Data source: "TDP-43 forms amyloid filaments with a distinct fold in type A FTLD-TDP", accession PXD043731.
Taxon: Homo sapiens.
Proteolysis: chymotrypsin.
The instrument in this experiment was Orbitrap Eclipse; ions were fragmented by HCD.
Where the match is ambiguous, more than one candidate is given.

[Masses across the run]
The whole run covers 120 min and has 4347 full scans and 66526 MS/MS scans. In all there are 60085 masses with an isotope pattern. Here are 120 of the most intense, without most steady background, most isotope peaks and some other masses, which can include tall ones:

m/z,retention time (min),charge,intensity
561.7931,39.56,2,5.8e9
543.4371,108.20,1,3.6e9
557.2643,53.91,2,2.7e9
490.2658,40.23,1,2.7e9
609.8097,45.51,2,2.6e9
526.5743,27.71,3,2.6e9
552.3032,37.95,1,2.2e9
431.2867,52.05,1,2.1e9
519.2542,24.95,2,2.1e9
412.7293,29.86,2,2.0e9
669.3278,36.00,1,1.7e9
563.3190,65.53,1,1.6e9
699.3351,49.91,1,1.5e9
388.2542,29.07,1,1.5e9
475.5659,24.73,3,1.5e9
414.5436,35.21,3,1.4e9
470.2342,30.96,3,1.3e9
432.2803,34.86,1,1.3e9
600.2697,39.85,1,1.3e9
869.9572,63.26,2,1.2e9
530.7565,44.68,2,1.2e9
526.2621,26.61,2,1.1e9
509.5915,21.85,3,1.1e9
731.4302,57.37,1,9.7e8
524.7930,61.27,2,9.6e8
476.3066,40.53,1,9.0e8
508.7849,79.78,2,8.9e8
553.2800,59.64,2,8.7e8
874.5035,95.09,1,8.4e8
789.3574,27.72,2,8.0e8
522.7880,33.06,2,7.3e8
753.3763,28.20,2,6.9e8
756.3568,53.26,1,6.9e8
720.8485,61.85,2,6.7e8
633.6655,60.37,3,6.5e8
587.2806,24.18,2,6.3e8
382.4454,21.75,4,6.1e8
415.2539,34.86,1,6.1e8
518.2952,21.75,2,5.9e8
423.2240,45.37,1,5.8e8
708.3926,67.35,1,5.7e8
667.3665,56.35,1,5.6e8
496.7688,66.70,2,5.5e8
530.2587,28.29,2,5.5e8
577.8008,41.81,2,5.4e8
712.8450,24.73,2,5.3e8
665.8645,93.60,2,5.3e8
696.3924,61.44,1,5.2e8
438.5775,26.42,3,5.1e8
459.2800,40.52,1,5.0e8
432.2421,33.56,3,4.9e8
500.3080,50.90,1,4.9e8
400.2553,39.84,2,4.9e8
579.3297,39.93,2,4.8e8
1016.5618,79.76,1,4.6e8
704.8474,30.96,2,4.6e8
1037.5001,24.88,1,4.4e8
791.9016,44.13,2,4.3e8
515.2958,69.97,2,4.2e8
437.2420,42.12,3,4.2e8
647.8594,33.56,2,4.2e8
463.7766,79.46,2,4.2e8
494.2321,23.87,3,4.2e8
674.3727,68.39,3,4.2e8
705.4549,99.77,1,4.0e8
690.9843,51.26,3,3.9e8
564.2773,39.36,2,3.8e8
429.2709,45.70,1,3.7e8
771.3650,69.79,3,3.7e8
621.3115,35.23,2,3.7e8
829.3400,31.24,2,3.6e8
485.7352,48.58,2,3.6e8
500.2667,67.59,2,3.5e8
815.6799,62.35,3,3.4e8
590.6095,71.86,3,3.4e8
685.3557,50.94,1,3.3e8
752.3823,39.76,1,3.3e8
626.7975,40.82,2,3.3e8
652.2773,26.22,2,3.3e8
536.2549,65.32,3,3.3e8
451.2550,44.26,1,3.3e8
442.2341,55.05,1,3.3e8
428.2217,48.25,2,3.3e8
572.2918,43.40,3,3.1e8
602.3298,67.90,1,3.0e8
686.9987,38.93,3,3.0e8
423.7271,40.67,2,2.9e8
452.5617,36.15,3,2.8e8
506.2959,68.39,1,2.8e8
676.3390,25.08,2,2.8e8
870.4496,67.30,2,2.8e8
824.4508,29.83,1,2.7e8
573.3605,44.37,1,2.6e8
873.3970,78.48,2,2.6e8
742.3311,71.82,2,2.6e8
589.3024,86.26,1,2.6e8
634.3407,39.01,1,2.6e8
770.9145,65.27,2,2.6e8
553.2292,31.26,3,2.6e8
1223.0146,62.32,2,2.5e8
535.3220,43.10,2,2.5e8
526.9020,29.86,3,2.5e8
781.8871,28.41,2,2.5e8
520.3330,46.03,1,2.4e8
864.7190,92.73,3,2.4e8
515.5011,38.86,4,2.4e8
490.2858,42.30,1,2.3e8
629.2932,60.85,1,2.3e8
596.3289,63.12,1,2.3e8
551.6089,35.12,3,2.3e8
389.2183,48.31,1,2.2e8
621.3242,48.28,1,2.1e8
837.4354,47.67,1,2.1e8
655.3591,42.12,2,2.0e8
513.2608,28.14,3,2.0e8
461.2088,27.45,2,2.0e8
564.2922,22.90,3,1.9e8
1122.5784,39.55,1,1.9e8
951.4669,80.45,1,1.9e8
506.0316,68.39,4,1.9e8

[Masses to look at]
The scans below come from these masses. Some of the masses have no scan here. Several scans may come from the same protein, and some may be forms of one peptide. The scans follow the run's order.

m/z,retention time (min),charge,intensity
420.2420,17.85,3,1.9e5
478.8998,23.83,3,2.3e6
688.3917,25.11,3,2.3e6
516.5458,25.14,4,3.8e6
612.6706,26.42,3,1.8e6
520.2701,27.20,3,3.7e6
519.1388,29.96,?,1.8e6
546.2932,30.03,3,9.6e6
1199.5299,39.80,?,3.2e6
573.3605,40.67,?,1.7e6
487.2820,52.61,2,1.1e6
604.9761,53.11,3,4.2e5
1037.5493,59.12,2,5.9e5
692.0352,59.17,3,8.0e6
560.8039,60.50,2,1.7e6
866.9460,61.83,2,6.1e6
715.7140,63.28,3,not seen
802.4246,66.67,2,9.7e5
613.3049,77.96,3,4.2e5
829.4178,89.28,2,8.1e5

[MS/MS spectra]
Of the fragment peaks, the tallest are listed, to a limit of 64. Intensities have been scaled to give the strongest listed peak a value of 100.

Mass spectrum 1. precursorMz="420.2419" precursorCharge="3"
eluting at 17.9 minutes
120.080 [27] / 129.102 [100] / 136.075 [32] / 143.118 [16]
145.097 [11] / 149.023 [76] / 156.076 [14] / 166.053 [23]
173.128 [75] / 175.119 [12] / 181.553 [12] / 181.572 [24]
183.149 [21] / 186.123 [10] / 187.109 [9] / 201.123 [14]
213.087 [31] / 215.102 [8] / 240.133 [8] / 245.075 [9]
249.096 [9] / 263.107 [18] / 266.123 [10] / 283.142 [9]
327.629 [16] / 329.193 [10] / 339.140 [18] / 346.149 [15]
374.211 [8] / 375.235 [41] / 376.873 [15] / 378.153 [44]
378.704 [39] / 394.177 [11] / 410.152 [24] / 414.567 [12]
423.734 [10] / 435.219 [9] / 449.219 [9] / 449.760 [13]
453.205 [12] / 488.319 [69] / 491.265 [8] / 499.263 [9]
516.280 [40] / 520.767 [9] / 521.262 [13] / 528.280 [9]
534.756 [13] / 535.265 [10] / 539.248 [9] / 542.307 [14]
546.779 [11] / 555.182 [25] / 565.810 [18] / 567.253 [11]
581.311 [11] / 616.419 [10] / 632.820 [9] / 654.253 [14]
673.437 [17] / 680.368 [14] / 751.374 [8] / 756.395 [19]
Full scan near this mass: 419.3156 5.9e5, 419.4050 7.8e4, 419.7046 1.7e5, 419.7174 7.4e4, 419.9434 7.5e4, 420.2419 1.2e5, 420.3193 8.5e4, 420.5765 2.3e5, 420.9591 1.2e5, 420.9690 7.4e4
ID: KVDENGKISRL - 0.98
Source protein: Ubiquitin-ribosomal protein eS31 fusion protein (RPS27A, P62979)
Ion assignments: 375.235: y3, 414.567: p-NH3+++, 449.760: y8-H2O++, 488.319: y4, 516.280: y9++, 565.810: y10++, 616.419: y5, 673.437: y6

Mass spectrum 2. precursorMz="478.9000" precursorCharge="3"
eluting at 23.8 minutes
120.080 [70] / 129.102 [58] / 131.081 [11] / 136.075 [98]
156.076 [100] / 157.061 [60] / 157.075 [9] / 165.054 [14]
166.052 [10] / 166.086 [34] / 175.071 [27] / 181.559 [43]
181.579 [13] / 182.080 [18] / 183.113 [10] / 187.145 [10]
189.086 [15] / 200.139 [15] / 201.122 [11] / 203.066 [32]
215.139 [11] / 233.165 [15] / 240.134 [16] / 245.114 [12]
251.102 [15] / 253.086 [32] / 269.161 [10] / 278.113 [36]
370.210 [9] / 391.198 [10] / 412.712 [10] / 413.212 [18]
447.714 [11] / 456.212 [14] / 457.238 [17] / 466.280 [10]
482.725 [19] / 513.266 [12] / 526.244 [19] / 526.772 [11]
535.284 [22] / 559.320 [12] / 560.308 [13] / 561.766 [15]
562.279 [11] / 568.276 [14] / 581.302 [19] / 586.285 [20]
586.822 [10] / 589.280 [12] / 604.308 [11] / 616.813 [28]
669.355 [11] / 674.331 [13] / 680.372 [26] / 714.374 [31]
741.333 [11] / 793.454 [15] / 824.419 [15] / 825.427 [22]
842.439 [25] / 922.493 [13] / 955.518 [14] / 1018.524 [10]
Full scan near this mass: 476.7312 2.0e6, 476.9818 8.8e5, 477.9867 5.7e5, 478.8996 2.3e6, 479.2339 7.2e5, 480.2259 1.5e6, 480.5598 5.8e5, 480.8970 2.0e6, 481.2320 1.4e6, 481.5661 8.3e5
ID: SDYNIQKESTLH - 0.99
Source protein: Ubiquitin-ribosomal protein eS31 fusion protein (RPS27A, P62979) (or a close relative)
Ion assignments: 136.075: imm. Y, 156.076: y1, 175.071: a2, 203.066: b2, 269.161: y2, 370.210: y3, 391.198: internal YNI, 412.712: y7-H2O++, 413.212: y7-NH3++, 457.238: y4, 526.772: y9-NH3++, 535.284: y9++, 568.276: y5-H2O, 586.285: y5, 616.813: y10++, 674.331: y11++, 714.374: y6, 824.419: y7-H2O, 842.439: y7, 955.518: y8

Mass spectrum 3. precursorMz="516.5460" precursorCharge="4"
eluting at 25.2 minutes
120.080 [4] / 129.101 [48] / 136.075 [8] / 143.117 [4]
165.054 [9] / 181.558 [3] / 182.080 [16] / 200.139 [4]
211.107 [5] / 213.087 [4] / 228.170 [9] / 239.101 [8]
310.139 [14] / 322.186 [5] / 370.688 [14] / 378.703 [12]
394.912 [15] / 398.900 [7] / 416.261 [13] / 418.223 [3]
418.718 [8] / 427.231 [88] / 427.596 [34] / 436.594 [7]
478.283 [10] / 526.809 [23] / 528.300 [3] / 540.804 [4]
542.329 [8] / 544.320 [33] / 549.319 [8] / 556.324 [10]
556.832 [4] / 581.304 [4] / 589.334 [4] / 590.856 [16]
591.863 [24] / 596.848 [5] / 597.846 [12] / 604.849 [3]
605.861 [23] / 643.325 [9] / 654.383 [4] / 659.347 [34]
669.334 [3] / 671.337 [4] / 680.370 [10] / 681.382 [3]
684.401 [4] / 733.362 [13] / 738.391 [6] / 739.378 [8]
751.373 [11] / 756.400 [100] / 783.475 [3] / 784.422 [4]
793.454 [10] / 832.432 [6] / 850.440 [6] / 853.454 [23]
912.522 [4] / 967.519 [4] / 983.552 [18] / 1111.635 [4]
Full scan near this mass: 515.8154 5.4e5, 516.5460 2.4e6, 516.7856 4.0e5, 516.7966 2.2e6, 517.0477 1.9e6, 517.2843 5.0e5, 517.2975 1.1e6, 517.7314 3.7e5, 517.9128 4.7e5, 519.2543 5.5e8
ID: VKAKIQDKEGIPPDQQRL - 0.90
Source protein: Ubiquitin-ribosomal protein eS31 fusion protein (RPS27A, P62979) (or a close relative)
Ion assignments: 200.139: internal KA, 213.087: internal PD, 228.170: b2, 310.139: internal PPD, 378.703: y6++, 416.261: y3, 418.223: y7-H2O++, 418.718: y7-NH3++, 427.231: y7++, 436.594: b12+++, 540.804: b10-NH3++, 544.320: y4, 549.319: b10++, 605.861: b11++, 654.383: b12++, 659.347: y5, 738.391: y6-H2O, 739.378: y6-NH3, 756.400: y6, 783.475: b7, 853.454: y7

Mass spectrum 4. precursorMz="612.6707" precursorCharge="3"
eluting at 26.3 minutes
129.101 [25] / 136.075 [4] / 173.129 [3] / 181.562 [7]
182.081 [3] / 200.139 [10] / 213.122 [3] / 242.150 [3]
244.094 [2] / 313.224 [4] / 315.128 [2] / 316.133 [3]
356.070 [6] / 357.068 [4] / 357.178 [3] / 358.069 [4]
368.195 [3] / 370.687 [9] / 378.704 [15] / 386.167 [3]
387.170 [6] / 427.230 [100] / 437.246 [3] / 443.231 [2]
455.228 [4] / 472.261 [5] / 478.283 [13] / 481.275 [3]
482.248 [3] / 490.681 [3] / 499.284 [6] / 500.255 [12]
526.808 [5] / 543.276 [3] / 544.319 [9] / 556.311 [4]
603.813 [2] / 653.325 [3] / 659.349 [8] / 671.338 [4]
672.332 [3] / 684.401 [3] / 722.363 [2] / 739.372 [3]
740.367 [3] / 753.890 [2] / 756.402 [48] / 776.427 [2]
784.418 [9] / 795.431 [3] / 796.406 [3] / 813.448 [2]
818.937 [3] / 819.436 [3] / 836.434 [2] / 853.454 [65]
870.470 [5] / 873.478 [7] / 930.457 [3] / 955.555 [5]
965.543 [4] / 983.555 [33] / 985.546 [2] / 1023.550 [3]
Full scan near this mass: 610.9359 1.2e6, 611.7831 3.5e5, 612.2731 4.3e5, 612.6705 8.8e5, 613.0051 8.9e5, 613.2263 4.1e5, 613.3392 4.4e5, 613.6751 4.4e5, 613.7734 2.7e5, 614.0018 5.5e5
Compared with scan 3, the neutral mass is about 227.16 Da lighter. Recurring here: scan 3's y4, y5, y6, y6++, y7 and y7++. Moved by the same mass: scan 3's b7 to 556.311 (b5 here).
ID: AKIQDKEGIPPDQQRL - 0.99
Source protein: Ubiquitin-ribosomal protein eS31 fusion protein (RPS27A, P62979) (or a close relative)
Ion assignments: 200.139: b2, 242.150: internal IQ, 244.094: internal QD, 313.224: b3, 357.178: internal IQD, 378.704: y6++, 427.230: y7++, 544.319: y4, 556.311: b5, 659.349: y5, 684.401: b6, 722.363: internal PPDQQR, 739.372: y6-NH3, 753.890: y13-NH3++, 756.402: y6, 795.431: b7-H2O, 813.448: b7, 818.937: y14++, 819.436: y14++ M+1, 836.434: y7-NH3, 853.454: y7, 870.470: b8, 955.555: a9, 965.543: b9-H2O, 983.555: b9, 1023.550: y9

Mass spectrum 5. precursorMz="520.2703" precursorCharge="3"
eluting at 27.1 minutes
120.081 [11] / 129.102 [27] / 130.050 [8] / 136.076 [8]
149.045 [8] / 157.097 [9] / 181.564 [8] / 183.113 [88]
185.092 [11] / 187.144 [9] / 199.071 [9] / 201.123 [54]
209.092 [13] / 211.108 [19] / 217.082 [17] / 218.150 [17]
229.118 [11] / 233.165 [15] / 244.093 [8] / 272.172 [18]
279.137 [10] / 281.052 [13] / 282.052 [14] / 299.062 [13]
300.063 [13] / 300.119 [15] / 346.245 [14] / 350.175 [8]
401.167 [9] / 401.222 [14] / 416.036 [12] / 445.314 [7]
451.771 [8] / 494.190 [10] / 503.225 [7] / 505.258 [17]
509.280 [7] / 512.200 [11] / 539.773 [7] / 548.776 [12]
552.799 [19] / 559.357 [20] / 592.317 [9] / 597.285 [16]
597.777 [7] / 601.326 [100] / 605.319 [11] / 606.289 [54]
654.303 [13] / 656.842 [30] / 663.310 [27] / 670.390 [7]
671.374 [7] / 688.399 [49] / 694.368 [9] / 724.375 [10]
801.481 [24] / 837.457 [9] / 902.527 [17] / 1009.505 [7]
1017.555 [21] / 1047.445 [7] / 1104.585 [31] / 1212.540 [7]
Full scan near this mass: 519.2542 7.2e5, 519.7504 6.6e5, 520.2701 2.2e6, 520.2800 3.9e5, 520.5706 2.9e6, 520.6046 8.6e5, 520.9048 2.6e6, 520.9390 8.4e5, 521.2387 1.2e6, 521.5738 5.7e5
ID: EVEPSDTIENVKAK - 0.99
Source protein: Ubiquitin-ribosomal protein eS31 fusion protein (RPS27A, P62979) (or a close relative)
Ion assignments: 129.102: y1-H2O, 157.097: internal PS-CO, 185.092: internal PS, 199.071: internal DT-H2O, 201.123: a2, 211.108: b2-H2O, 217.082: internal DT, 218.150: y2, 229.118: b2, 244.093: internal EN, 300.119: internal PSD, 346.245: y3, 401.167: internal PSDT, 401.222: y11+++, 445.314: y4, 451.771: y8++, 509.280: y9++, 552.799: y10++, 559.357: y5, 592.317: y11-H2O++, 601.326: y11++, 656.842: y12-H2O++, 670.390: y6-H2O, 671.374: y6-NH3, 688.399: y6, 801.481: y7, 902.527: y8, 1017.555: y9, 1104.585: y10

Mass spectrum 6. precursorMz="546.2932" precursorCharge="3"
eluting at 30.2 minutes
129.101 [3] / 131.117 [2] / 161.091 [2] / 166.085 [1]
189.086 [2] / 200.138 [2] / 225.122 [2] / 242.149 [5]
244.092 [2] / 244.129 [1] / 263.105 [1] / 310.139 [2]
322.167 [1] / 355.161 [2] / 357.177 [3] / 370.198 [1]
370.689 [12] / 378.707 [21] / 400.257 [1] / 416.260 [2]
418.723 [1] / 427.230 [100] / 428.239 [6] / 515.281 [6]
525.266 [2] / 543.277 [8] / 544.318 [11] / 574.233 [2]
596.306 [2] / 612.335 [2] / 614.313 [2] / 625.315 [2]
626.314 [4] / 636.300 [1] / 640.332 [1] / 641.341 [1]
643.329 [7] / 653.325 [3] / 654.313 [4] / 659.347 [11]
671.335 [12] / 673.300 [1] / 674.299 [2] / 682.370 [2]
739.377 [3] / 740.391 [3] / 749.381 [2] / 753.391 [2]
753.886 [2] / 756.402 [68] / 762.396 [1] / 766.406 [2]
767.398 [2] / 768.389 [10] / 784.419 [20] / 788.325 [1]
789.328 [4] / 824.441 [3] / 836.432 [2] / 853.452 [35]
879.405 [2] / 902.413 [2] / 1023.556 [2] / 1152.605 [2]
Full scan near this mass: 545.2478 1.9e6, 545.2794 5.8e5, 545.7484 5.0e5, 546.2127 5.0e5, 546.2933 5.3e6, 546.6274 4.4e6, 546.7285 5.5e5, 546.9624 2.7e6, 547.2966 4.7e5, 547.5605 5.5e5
Compared with scan 4, the neutral mass is about 199.13 Da lighter. The peaks in common include scan 4's y4, y5, y6, y6++, y7, y7++ and y9. Moved by the same mass: that scan's b5 to 357.177 (b3 here), b7 to 614.313 (b5 here), b8 to 671.335 (b6 here), b9 to 784.419 (b7 here).
ID: IQDKEGIPPDQQRL - 0.99
Source protein: Ubiquitin-ribosomal protein eS31 fusion protein (RPS27A, P62979) (or a close relative)
Ion assignments: 225.122: b2-NH3, 242.149: b2, 244.092: internal QD, 244.129: internal DK, 310.139: internal PPD, 357.177: b3, 378.707: y6++, 416.260: y3, 418.723: y7-NH3++, 427.230: y7++, 544.318: y4, 596.306: b5-H2O, 614.313: b5, 641.341: y5-H2O, 653.325: b6-H2O, 654.313: b6-NH3, 659.347: y5, 671.335: b6, 739.377: y6-NH3, 753.391: b13++, 753.886: y13-NH3++, 756.402: y6, 762.396: y13++, 766.406: b7-H2O, 767.398: b7-NH3, 784.419: b7, 836.432: y7-NH3, 853.452: y7, 1023.556: y9, 1152.605: y10

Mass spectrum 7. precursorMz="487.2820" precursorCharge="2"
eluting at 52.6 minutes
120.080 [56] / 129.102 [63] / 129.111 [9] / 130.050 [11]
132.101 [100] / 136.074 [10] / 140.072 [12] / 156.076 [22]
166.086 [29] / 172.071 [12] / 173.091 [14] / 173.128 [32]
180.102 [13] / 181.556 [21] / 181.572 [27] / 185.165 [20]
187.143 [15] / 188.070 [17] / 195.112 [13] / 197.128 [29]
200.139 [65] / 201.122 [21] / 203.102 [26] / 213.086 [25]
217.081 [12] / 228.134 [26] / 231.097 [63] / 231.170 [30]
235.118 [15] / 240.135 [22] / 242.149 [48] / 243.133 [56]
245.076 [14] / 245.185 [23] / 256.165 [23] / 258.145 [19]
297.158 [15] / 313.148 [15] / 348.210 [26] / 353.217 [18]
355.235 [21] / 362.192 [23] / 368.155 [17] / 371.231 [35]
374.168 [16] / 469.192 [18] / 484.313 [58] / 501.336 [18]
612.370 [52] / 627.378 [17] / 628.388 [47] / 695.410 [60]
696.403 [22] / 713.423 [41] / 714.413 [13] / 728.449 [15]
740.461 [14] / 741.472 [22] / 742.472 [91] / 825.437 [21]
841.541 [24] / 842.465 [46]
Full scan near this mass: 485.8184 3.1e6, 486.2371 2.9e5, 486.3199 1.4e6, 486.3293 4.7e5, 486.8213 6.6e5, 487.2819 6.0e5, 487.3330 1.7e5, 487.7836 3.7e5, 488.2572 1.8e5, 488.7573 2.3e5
ID: KELLQTEL - 0.99
Source protein: Protein S100-A1 (S100A1, P23297)
Ion assignments: 132.101: y1, 240.135: b2-H2O, 243.133: y2-H2O, 258.145: b2, 348.210: b6-H2O++, 353.217: b3-H2O, 355.235: internal LLQ, 362.192: y3, 371.231: b3, 484.313: b4, 612.370: b5, 695.410: b6-H2O, 696.403: b6-NH3, 713.423: b6, 825.437: b7-NH3, 842.465: b7

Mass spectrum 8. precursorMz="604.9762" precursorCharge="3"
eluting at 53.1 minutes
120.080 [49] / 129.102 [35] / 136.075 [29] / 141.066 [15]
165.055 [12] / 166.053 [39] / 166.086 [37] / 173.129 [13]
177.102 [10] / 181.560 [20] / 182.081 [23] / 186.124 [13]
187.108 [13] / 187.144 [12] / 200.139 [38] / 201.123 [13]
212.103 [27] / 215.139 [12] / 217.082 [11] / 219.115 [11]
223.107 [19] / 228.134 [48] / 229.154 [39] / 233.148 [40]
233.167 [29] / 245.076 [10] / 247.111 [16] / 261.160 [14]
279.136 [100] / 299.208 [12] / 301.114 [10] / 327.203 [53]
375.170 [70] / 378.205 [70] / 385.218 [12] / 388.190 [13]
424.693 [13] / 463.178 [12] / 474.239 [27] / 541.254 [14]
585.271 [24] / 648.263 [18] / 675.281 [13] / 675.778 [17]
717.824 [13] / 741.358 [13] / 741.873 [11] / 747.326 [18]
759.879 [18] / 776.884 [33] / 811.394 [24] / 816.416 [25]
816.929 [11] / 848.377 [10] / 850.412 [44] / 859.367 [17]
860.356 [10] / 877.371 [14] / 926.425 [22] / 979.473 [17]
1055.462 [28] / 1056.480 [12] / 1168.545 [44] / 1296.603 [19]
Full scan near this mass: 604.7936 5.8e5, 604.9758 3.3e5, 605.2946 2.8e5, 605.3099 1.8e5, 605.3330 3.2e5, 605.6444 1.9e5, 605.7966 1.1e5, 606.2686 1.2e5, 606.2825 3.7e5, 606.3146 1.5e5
ID: IFAGKQLEDGRTLSDY - 0.99
Source protein: Ubiquitin-ribosomal protein eS31 fusion protein (RPS27A, P62979) (or a close relative)
Ion assignments: 120.080: imm. F, 136.075: imm. Y, 182.081: y1, 233.167: a2, 261.160: b2, 385.218: internal AGKQ, 741.358: y13++, 776.884: y14++, 811.394: y7, 816.416: b15++, 850.412: y15++, 926.425: y8, 1055.462: y9, 1168.545: y10, 1296.603: y11

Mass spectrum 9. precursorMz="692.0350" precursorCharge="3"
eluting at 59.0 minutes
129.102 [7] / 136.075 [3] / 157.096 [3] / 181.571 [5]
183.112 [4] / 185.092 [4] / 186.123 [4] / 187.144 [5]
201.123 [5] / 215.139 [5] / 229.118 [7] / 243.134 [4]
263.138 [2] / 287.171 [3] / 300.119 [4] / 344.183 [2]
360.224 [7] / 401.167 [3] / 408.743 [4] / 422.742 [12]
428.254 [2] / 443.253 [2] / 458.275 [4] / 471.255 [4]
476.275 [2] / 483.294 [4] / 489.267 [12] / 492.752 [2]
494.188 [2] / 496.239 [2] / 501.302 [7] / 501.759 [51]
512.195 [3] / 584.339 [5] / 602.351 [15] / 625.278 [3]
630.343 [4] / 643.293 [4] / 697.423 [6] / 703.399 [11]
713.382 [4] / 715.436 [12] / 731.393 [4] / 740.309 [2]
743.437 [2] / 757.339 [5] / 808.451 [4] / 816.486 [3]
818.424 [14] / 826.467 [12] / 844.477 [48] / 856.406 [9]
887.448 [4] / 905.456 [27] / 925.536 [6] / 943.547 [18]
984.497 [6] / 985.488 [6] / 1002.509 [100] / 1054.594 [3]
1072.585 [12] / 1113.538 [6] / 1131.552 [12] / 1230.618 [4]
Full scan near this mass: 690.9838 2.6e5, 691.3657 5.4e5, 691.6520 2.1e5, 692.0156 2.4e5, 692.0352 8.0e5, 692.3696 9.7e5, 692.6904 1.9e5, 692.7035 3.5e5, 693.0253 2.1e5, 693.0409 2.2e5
ID: TGKTITLEVEPSDTIENVK - 0.99
Source protein: Ubiquitin-ribosomal protein eS31 fusion protein (RPS27A, P62979) (or a close relative)
Ion assignments: 129.102: y1-H2O, 157.096: internal PS-CO, 185.092: internal PS, 186.123: internal GK, 187.144: internal TI-CO, 201.123: internal EV-CO, 215.139: internal TI, 229.118: internal EV, 243.134: internal LE, 287.171: b3, 300.119: internal PSD, 344.183: internal TLE, 360.224: y3, 401.167: internal PSDT, 422.742: b8++, 443.253: internal TLEV, 471.255: y4-H2O, 483.294: b5-H2O, 489.267: y4, 492.752: y9-H2O++, 501.302: b5, 501.759: y9++, 584.339: b6-H2O, 602.351: b6, 643.293: internal PSDTIE, 697.423: b7-H2O, 703.399: y6, 715.436: b7, 816.486: a8, 818.424: y7, 826.467: b8-H2O, 844.477: b8, 887.448: y8-H2O, 905.456: y8, 925.536: b9-H2O, 943.547: b9, 984.497: y9-H2O, 985.488: y9-NH3, 1002.509: y9, 1072.585: b10, 1113.538: y10-H2O, 1131.552: y10, 1230.618: y11

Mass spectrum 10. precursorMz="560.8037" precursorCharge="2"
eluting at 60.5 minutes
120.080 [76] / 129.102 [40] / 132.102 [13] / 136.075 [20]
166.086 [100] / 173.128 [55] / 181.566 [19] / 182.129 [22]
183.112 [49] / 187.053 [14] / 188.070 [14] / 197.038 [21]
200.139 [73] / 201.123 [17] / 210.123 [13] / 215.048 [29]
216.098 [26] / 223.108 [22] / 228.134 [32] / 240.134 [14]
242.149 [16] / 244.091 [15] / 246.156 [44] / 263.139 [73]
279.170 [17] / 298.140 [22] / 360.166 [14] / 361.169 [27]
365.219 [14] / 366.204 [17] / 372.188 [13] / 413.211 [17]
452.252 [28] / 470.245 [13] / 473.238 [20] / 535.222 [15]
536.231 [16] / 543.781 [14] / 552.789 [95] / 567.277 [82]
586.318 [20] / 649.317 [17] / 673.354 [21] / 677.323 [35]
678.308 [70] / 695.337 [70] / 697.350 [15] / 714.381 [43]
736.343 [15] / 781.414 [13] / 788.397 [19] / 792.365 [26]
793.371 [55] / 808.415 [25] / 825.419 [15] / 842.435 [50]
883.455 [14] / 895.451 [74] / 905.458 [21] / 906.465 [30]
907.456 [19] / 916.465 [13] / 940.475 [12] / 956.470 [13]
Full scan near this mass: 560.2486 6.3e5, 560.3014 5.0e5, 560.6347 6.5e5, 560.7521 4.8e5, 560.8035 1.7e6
ID: GEASKLQQFL - 0.55; or TNEKLQQLF - 0.30; or anything else - 0.15
More than one sequence is compatible with the scan.
Ion assignments, taking the likeliest candidate: 120.080: imm. F, 132.102: y1, 279.170: y2, 413.211: b8-NH3++, 473.238: b5, 586.318: b6, 697.350: b7-NH3, 714.381: b7, 842.435: b8

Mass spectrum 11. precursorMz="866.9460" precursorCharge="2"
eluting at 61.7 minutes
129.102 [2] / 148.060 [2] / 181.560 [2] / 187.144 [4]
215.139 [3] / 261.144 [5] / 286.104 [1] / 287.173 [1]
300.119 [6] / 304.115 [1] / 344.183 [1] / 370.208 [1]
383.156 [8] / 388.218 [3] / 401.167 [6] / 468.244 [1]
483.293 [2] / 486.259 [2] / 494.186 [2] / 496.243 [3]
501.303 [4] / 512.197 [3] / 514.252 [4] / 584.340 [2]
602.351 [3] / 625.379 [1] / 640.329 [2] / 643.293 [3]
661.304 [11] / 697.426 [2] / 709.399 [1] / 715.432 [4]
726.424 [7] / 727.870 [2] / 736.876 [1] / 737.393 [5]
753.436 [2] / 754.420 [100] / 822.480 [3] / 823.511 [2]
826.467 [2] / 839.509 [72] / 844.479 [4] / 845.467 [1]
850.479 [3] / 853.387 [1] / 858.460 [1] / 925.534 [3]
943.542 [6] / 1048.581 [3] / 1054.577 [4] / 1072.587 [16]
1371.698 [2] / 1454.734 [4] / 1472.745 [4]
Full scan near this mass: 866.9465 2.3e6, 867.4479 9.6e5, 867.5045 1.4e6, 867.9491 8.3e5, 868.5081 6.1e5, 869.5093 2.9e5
Relative to scan 9, the neutral mass is about 341.21 Da lighter. The peaks in common include scan 9's b3, b5, b6, b7, b8, b9 and b10. Shifted by that mass: scan 9's y4 to 148.060 (y1 here), y9 to 661.304 (y6 here).
ID: TGKTITLEVEPSDTIE - 0.99
Source protein: Ubiquitin-ribosomal protein eS31 fusion protein (RPS27A, P62979) (or a close relative)
Ion assignments: 148.060: y1, 261.144: y2, 286.104: internal SDT-H2O, 287.173: b3, 300.119: internal PSD, 304.115: internal SDT, 344.183: y3-H2O, 370.208: b4-H2O, 388.218: b4, 401.167: internal PSDT, 483.293: b5-H2O, 501.303: b5, 514.252: internal PSDTI, 584.340: b6-H2O, 602.351: b6, 643.293: y6-H2O, 661.304: y6, 697.426: b7-H2O, 715.432: b7, 727.870: b14-H2O++, 736.876: b14++, 826.467: b8-H2O, 844.479: b8, 925.534: b9-H2O, 943.542: b9, 1054.577: b10-H2O, 1072.587: b10, 1371.698: b13, 1454.734: b14-H2O, 1472.745: b14

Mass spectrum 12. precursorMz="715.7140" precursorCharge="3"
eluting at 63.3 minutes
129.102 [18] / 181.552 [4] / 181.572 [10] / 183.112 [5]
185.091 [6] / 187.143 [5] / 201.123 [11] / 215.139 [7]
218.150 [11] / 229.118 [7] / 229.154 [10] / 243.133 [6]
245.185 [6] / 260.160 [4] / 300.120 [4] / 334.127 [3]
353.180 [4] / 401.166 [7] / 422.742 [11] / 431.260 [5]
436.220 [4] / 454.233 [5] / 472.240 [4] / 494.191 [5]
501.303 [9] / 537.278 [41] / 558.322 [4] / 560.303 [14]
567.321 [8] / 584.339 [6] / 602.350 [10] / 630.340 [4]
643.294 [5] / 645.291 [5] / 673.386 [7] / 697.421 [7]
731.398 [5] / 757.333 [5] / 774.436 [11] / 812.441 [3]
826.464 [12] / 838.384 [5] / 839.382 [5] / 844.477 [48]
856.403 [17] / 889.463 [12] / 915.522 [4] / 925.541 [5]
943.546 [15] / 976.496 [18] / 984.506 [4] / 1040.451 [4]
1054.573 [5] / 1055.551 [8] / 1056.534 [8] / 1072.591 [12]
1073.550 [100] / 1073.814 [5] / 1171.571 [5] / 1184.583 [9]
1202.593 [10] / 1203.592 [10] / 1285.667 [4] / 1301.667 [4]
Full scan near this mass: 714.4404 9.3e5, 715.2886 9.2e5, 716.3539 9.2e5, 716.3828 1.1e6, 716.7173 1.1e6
Relative to scan 9, the neutral mass is about 71.04 Da heavier. Recurring here: that scan's b5, b6, b8, b8++, b9 and b10. Shifted by that mass: scan 9's y3 to 431.260 (y4 here), y4 to 560.303 (y5 here), y6 to 774.436 (y7 here), y7 to 889.463 (y8 here), y8 to 976.496 (y9 here).
ID: TGKTITLEVEPSDTIENVKA - 0.99
Source protein: Ubiquitin-ribosomal protein eS31 fusion protein (RPS27A, P62979) (or a close relative)
Ion assignments: 185.091: internal PS, 187.143: internal TI-CO, 201.123: y2-NH3, 215.139: internal TI, 218.150: y2, 229.118: internal EV, 243.133: internal LE, 300.120: internal PSD, 401.166: internal PSDT, 422.742: b8++, 431.260: y4, 501.303: b5, 537.278: y10++, 560.303: y5, 584.339: b6-H2O, 602.350: b6, 643.294: internal PSDTIE, 673.386: y6, 697.421: b7-H2O, 774.436: y7, 826.464: b8-H2O, 844.477: b8, 889.463: y8, 925.541: b9-H2O, 943.546: b9, 976.496: y9, 1054.573: b10-H2O, 1072.591: b10, 1073.550: y10, 1184.583: y11-H2O, 1202.593: y11, 1203.592: y11 M+1, 1301.667: y12

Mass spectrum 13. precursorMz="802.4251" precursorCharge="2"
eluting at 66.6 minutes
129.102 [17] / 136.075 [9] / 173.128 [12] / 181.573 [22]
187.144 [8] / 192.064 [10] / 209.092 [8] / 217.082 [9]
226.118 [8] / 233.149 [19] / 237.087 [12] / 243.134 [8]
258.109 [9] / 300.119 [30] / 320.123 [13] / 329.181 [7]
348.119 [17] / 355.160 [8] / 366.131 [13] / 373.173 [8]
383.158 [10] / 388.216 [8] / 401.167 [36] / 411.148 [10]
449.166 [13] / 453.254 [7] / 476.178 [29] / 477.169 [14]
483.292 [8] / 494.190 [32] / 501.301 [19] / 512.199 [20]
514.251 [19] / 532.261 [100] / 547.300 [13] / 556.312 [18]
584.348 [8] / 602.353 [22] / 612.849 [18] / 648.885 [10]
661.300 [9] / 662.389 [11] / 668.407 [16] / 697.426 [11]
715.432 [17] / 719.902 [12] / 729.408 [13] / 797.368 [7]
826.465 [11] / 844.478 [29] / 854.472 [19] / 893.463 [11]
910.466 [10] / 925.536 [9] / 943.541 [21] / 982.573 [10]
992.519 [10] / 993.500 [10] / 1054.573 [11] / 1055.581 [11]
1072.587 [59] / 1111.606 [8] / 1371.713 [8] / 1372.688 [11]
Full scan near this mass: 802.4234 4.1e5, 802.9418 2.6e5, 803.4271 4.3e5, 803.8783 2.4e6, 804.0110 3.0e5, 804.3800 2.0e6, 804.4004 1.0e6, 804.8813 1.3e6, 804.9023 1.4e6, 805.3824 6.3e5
Against scan 11, this peptide measures about 129.04 Da lighter. Shared peaks include that scan's b4, b5, b6, b7, b8, b9, b10 and b13. Moved by the same mass: that scan's y6 to 532.261 (y5 here).
ID: TGKTITLEVEPSDTI - 0.99
Source protein: Ubiquitin-ribosomal protein eS31 fusion protein (RPS27A, P62979) (or a close relative)
Ion assignments: 233.149: y2, 300.119: internal PSD, 388.216: b4, 401.167: internal PSDT, 483.292: b5-H2O, 501.301: b5, 514.251: y5-H2O, 532.261: y5, 584.348: b6-H2O, 602.353: b6, 661.300: y6, 697.426: b7-H2O, 715.432: b7, 826.465: b8-H2O, 844.478: b8, 925.536: b9-H2O, 943.541: b9, 1054.573: b10-H2O, 1055.581: b10-H2O M+1, 1072.587: b10, 1371.713: b13

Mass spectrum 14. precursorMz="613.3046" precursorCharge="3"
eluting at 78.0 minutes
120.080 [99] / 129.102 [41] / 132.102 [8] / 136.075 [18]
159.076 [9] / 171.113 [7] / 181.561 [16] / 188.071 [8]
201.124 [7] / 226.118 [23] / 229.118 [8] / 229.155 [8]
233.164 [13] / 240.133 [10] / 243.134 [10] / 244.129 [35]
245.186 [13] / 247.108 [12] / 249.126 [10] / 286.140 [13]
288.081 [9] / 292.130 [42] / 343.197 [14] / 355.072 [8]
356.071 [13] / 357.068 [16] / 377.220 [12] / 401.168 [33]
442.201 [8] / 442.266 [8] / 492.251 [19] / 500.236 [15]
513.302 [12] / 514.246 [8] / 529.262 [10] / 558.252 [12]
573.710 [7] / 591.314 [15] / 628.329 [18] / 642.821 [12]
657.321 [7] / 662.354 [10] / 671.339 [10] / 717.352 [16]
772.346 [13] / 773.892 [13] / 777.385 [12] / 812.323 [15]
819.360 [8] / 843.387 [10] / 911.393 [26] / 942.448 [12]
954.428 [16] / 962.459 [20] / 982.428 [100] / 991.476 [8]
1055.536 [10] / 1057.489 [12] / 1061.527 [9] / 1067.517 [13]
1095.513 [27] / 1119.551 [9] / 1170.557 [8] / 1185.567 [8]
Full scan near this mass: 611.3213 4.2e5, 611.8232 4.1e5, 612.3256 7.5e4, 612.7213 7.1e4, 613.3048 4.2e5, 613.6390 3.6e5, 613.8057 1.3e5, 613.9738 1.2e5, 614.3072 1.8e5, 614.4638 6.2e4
ID: SGFLDAQKDVDAVDKVM - 0.99
Source protein: Protein S100-A1 (S100A1, P23297)
Ion assignments: 120.080: imm. F, 249.126: y2, 286.140: internal VDA, 292.130: b3, 343.197: internal KDV, 377.220: y3, 401.168: internal DVDA, 442.266: internal VDKV, 492.251: y4, 591.314: y5, 662.354: y6, 717.352: y13++, 773.892: y14++, 777.385: y7, 962.459: b9, 991.476: y9, 1061.527: b10

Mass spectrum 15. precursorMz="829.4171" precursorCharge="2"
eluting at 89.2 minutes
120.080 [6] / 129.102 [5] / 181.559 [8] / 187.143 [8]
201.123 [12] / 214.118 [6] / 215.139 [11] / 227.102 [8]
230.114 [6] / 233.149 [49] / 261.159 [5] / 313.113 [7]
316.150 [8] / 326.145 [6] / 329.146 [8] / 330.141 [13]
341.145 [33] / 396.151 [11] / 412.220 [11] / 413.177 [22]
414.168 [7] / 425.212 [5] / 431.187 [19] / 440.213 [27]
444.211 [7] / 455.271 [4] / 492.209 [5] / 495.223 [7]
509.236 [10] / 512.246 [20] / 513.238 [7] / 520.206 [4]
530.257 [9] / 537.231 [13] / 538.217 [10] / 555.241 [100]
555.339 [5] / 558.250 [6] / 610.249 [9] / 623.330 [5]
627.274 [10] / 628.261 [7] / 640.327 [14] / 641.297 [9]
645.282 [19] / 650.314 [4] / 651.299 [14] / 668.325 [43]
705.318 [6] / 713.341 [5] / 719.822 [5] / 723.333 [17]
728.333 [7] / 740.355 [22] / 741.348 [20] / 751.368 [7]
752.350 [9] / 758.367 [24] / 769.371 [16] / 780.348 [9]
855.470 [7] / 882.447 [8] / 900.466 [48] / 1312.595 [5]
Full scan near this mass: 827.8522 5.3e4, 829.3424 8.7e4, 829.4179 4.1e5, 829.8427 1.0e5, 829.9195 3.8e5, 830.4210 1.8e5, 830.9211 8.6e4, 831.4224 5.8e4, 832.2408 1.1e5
ID: SNQTVDIPENVDITL - 0.99
Source protein: Large ribosomal subunit protein uL6 (RPL9, P32969)
Ion assignments: 215.139: y2-H2O, 233.149: y2, 313.113: b3-NH3, 316.150: internal TVD, 329.146: internal NVD, 330.141: b3, 341.145: internal PEN, 413.177: b4-H2O, 431.187: b4, 440.213: internal PENV, 444.211: internal QTVD, 512.246: b5-H2O, 530.257: b5, 555.241: internal PENVD, 627.274: b6-H2O, 628.261: b6-NH3, 645.282: b6, 668.325: internal PENVDI, 740.355: b7-H2O, 758.367: b7, 882.447: y8-H2O, 900.466: y8, 1312.595: b12

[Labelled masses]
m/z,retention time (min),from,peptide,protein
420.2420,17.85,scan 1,KVDENGKISRL,RPS27A
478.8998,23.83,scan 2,SDYNIQKESTLH,RPS27A (or a close relative)
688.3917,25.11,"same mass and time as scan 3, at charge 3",VKAKIQDKEGIPPDQQRL,RPS27A (or a close relative)
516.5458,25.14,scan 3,VKAKIQDKEGIPPDQQRL,RPS27A (or a close relative)
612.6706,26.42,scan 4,AKIQDKEGIPPDQQRL,RPS27A (or a close relative)
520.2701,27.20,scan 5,EVEPSDTIENVKAK,RPS27A (or a close relative)
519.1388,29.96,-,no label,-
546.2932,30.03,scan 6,IQDKEGIPPDQQRL,RPS27A (or a close relative)
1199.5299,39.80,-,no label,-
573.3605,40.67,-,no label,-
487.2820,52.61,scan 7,KELLQTEL,S100A1
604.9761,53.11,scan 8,IFAGKQLEDGRTLSDY,RPS27A (or a close relative)
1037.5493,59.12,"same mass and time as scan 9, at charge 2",TGKTITLEVEPSDTIENVK,RPS27A (or a close relative)
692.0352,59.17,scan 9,TGKTITLEVEPSDTIENVK,RPS27A (or a close relative)
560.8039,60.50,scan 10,GEASKLQQFL (uncertain),-
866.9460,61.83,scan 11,TGKTITLEVEPSDTIE,RPS27A (or a close relative)
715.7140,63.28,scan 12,TGKTITLEVEPSDTIENVKA,RPS27A (or a close relative)
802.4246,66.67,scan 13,TGKTITLEVEPSDTI,RPS27A (or a close relative)
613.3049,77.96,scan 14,SGFLDAQKDVDAVDKVM,S100A1
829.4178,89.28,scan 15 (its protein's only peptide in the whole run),SNQTVDIPENVDITL,RPL9 (rests on one peptide)

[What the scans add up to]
- Scans 1, 2, 3, 4, 5, 6, 8, 9, 11, 12 and 13: 11 peptides of Ubiquitin-ribosomal protein eS31 fusion protein (RPS27A, P62979). These scans cover residues 9-68 and 107-117 of its 156 residues. 10 of the peptides could also come from a close relative.
- Scans 7 and 14: 2 peptides of Protein S100-A1 (S100A1, P23297). These scans cover residues 35-59 of its 94 residues.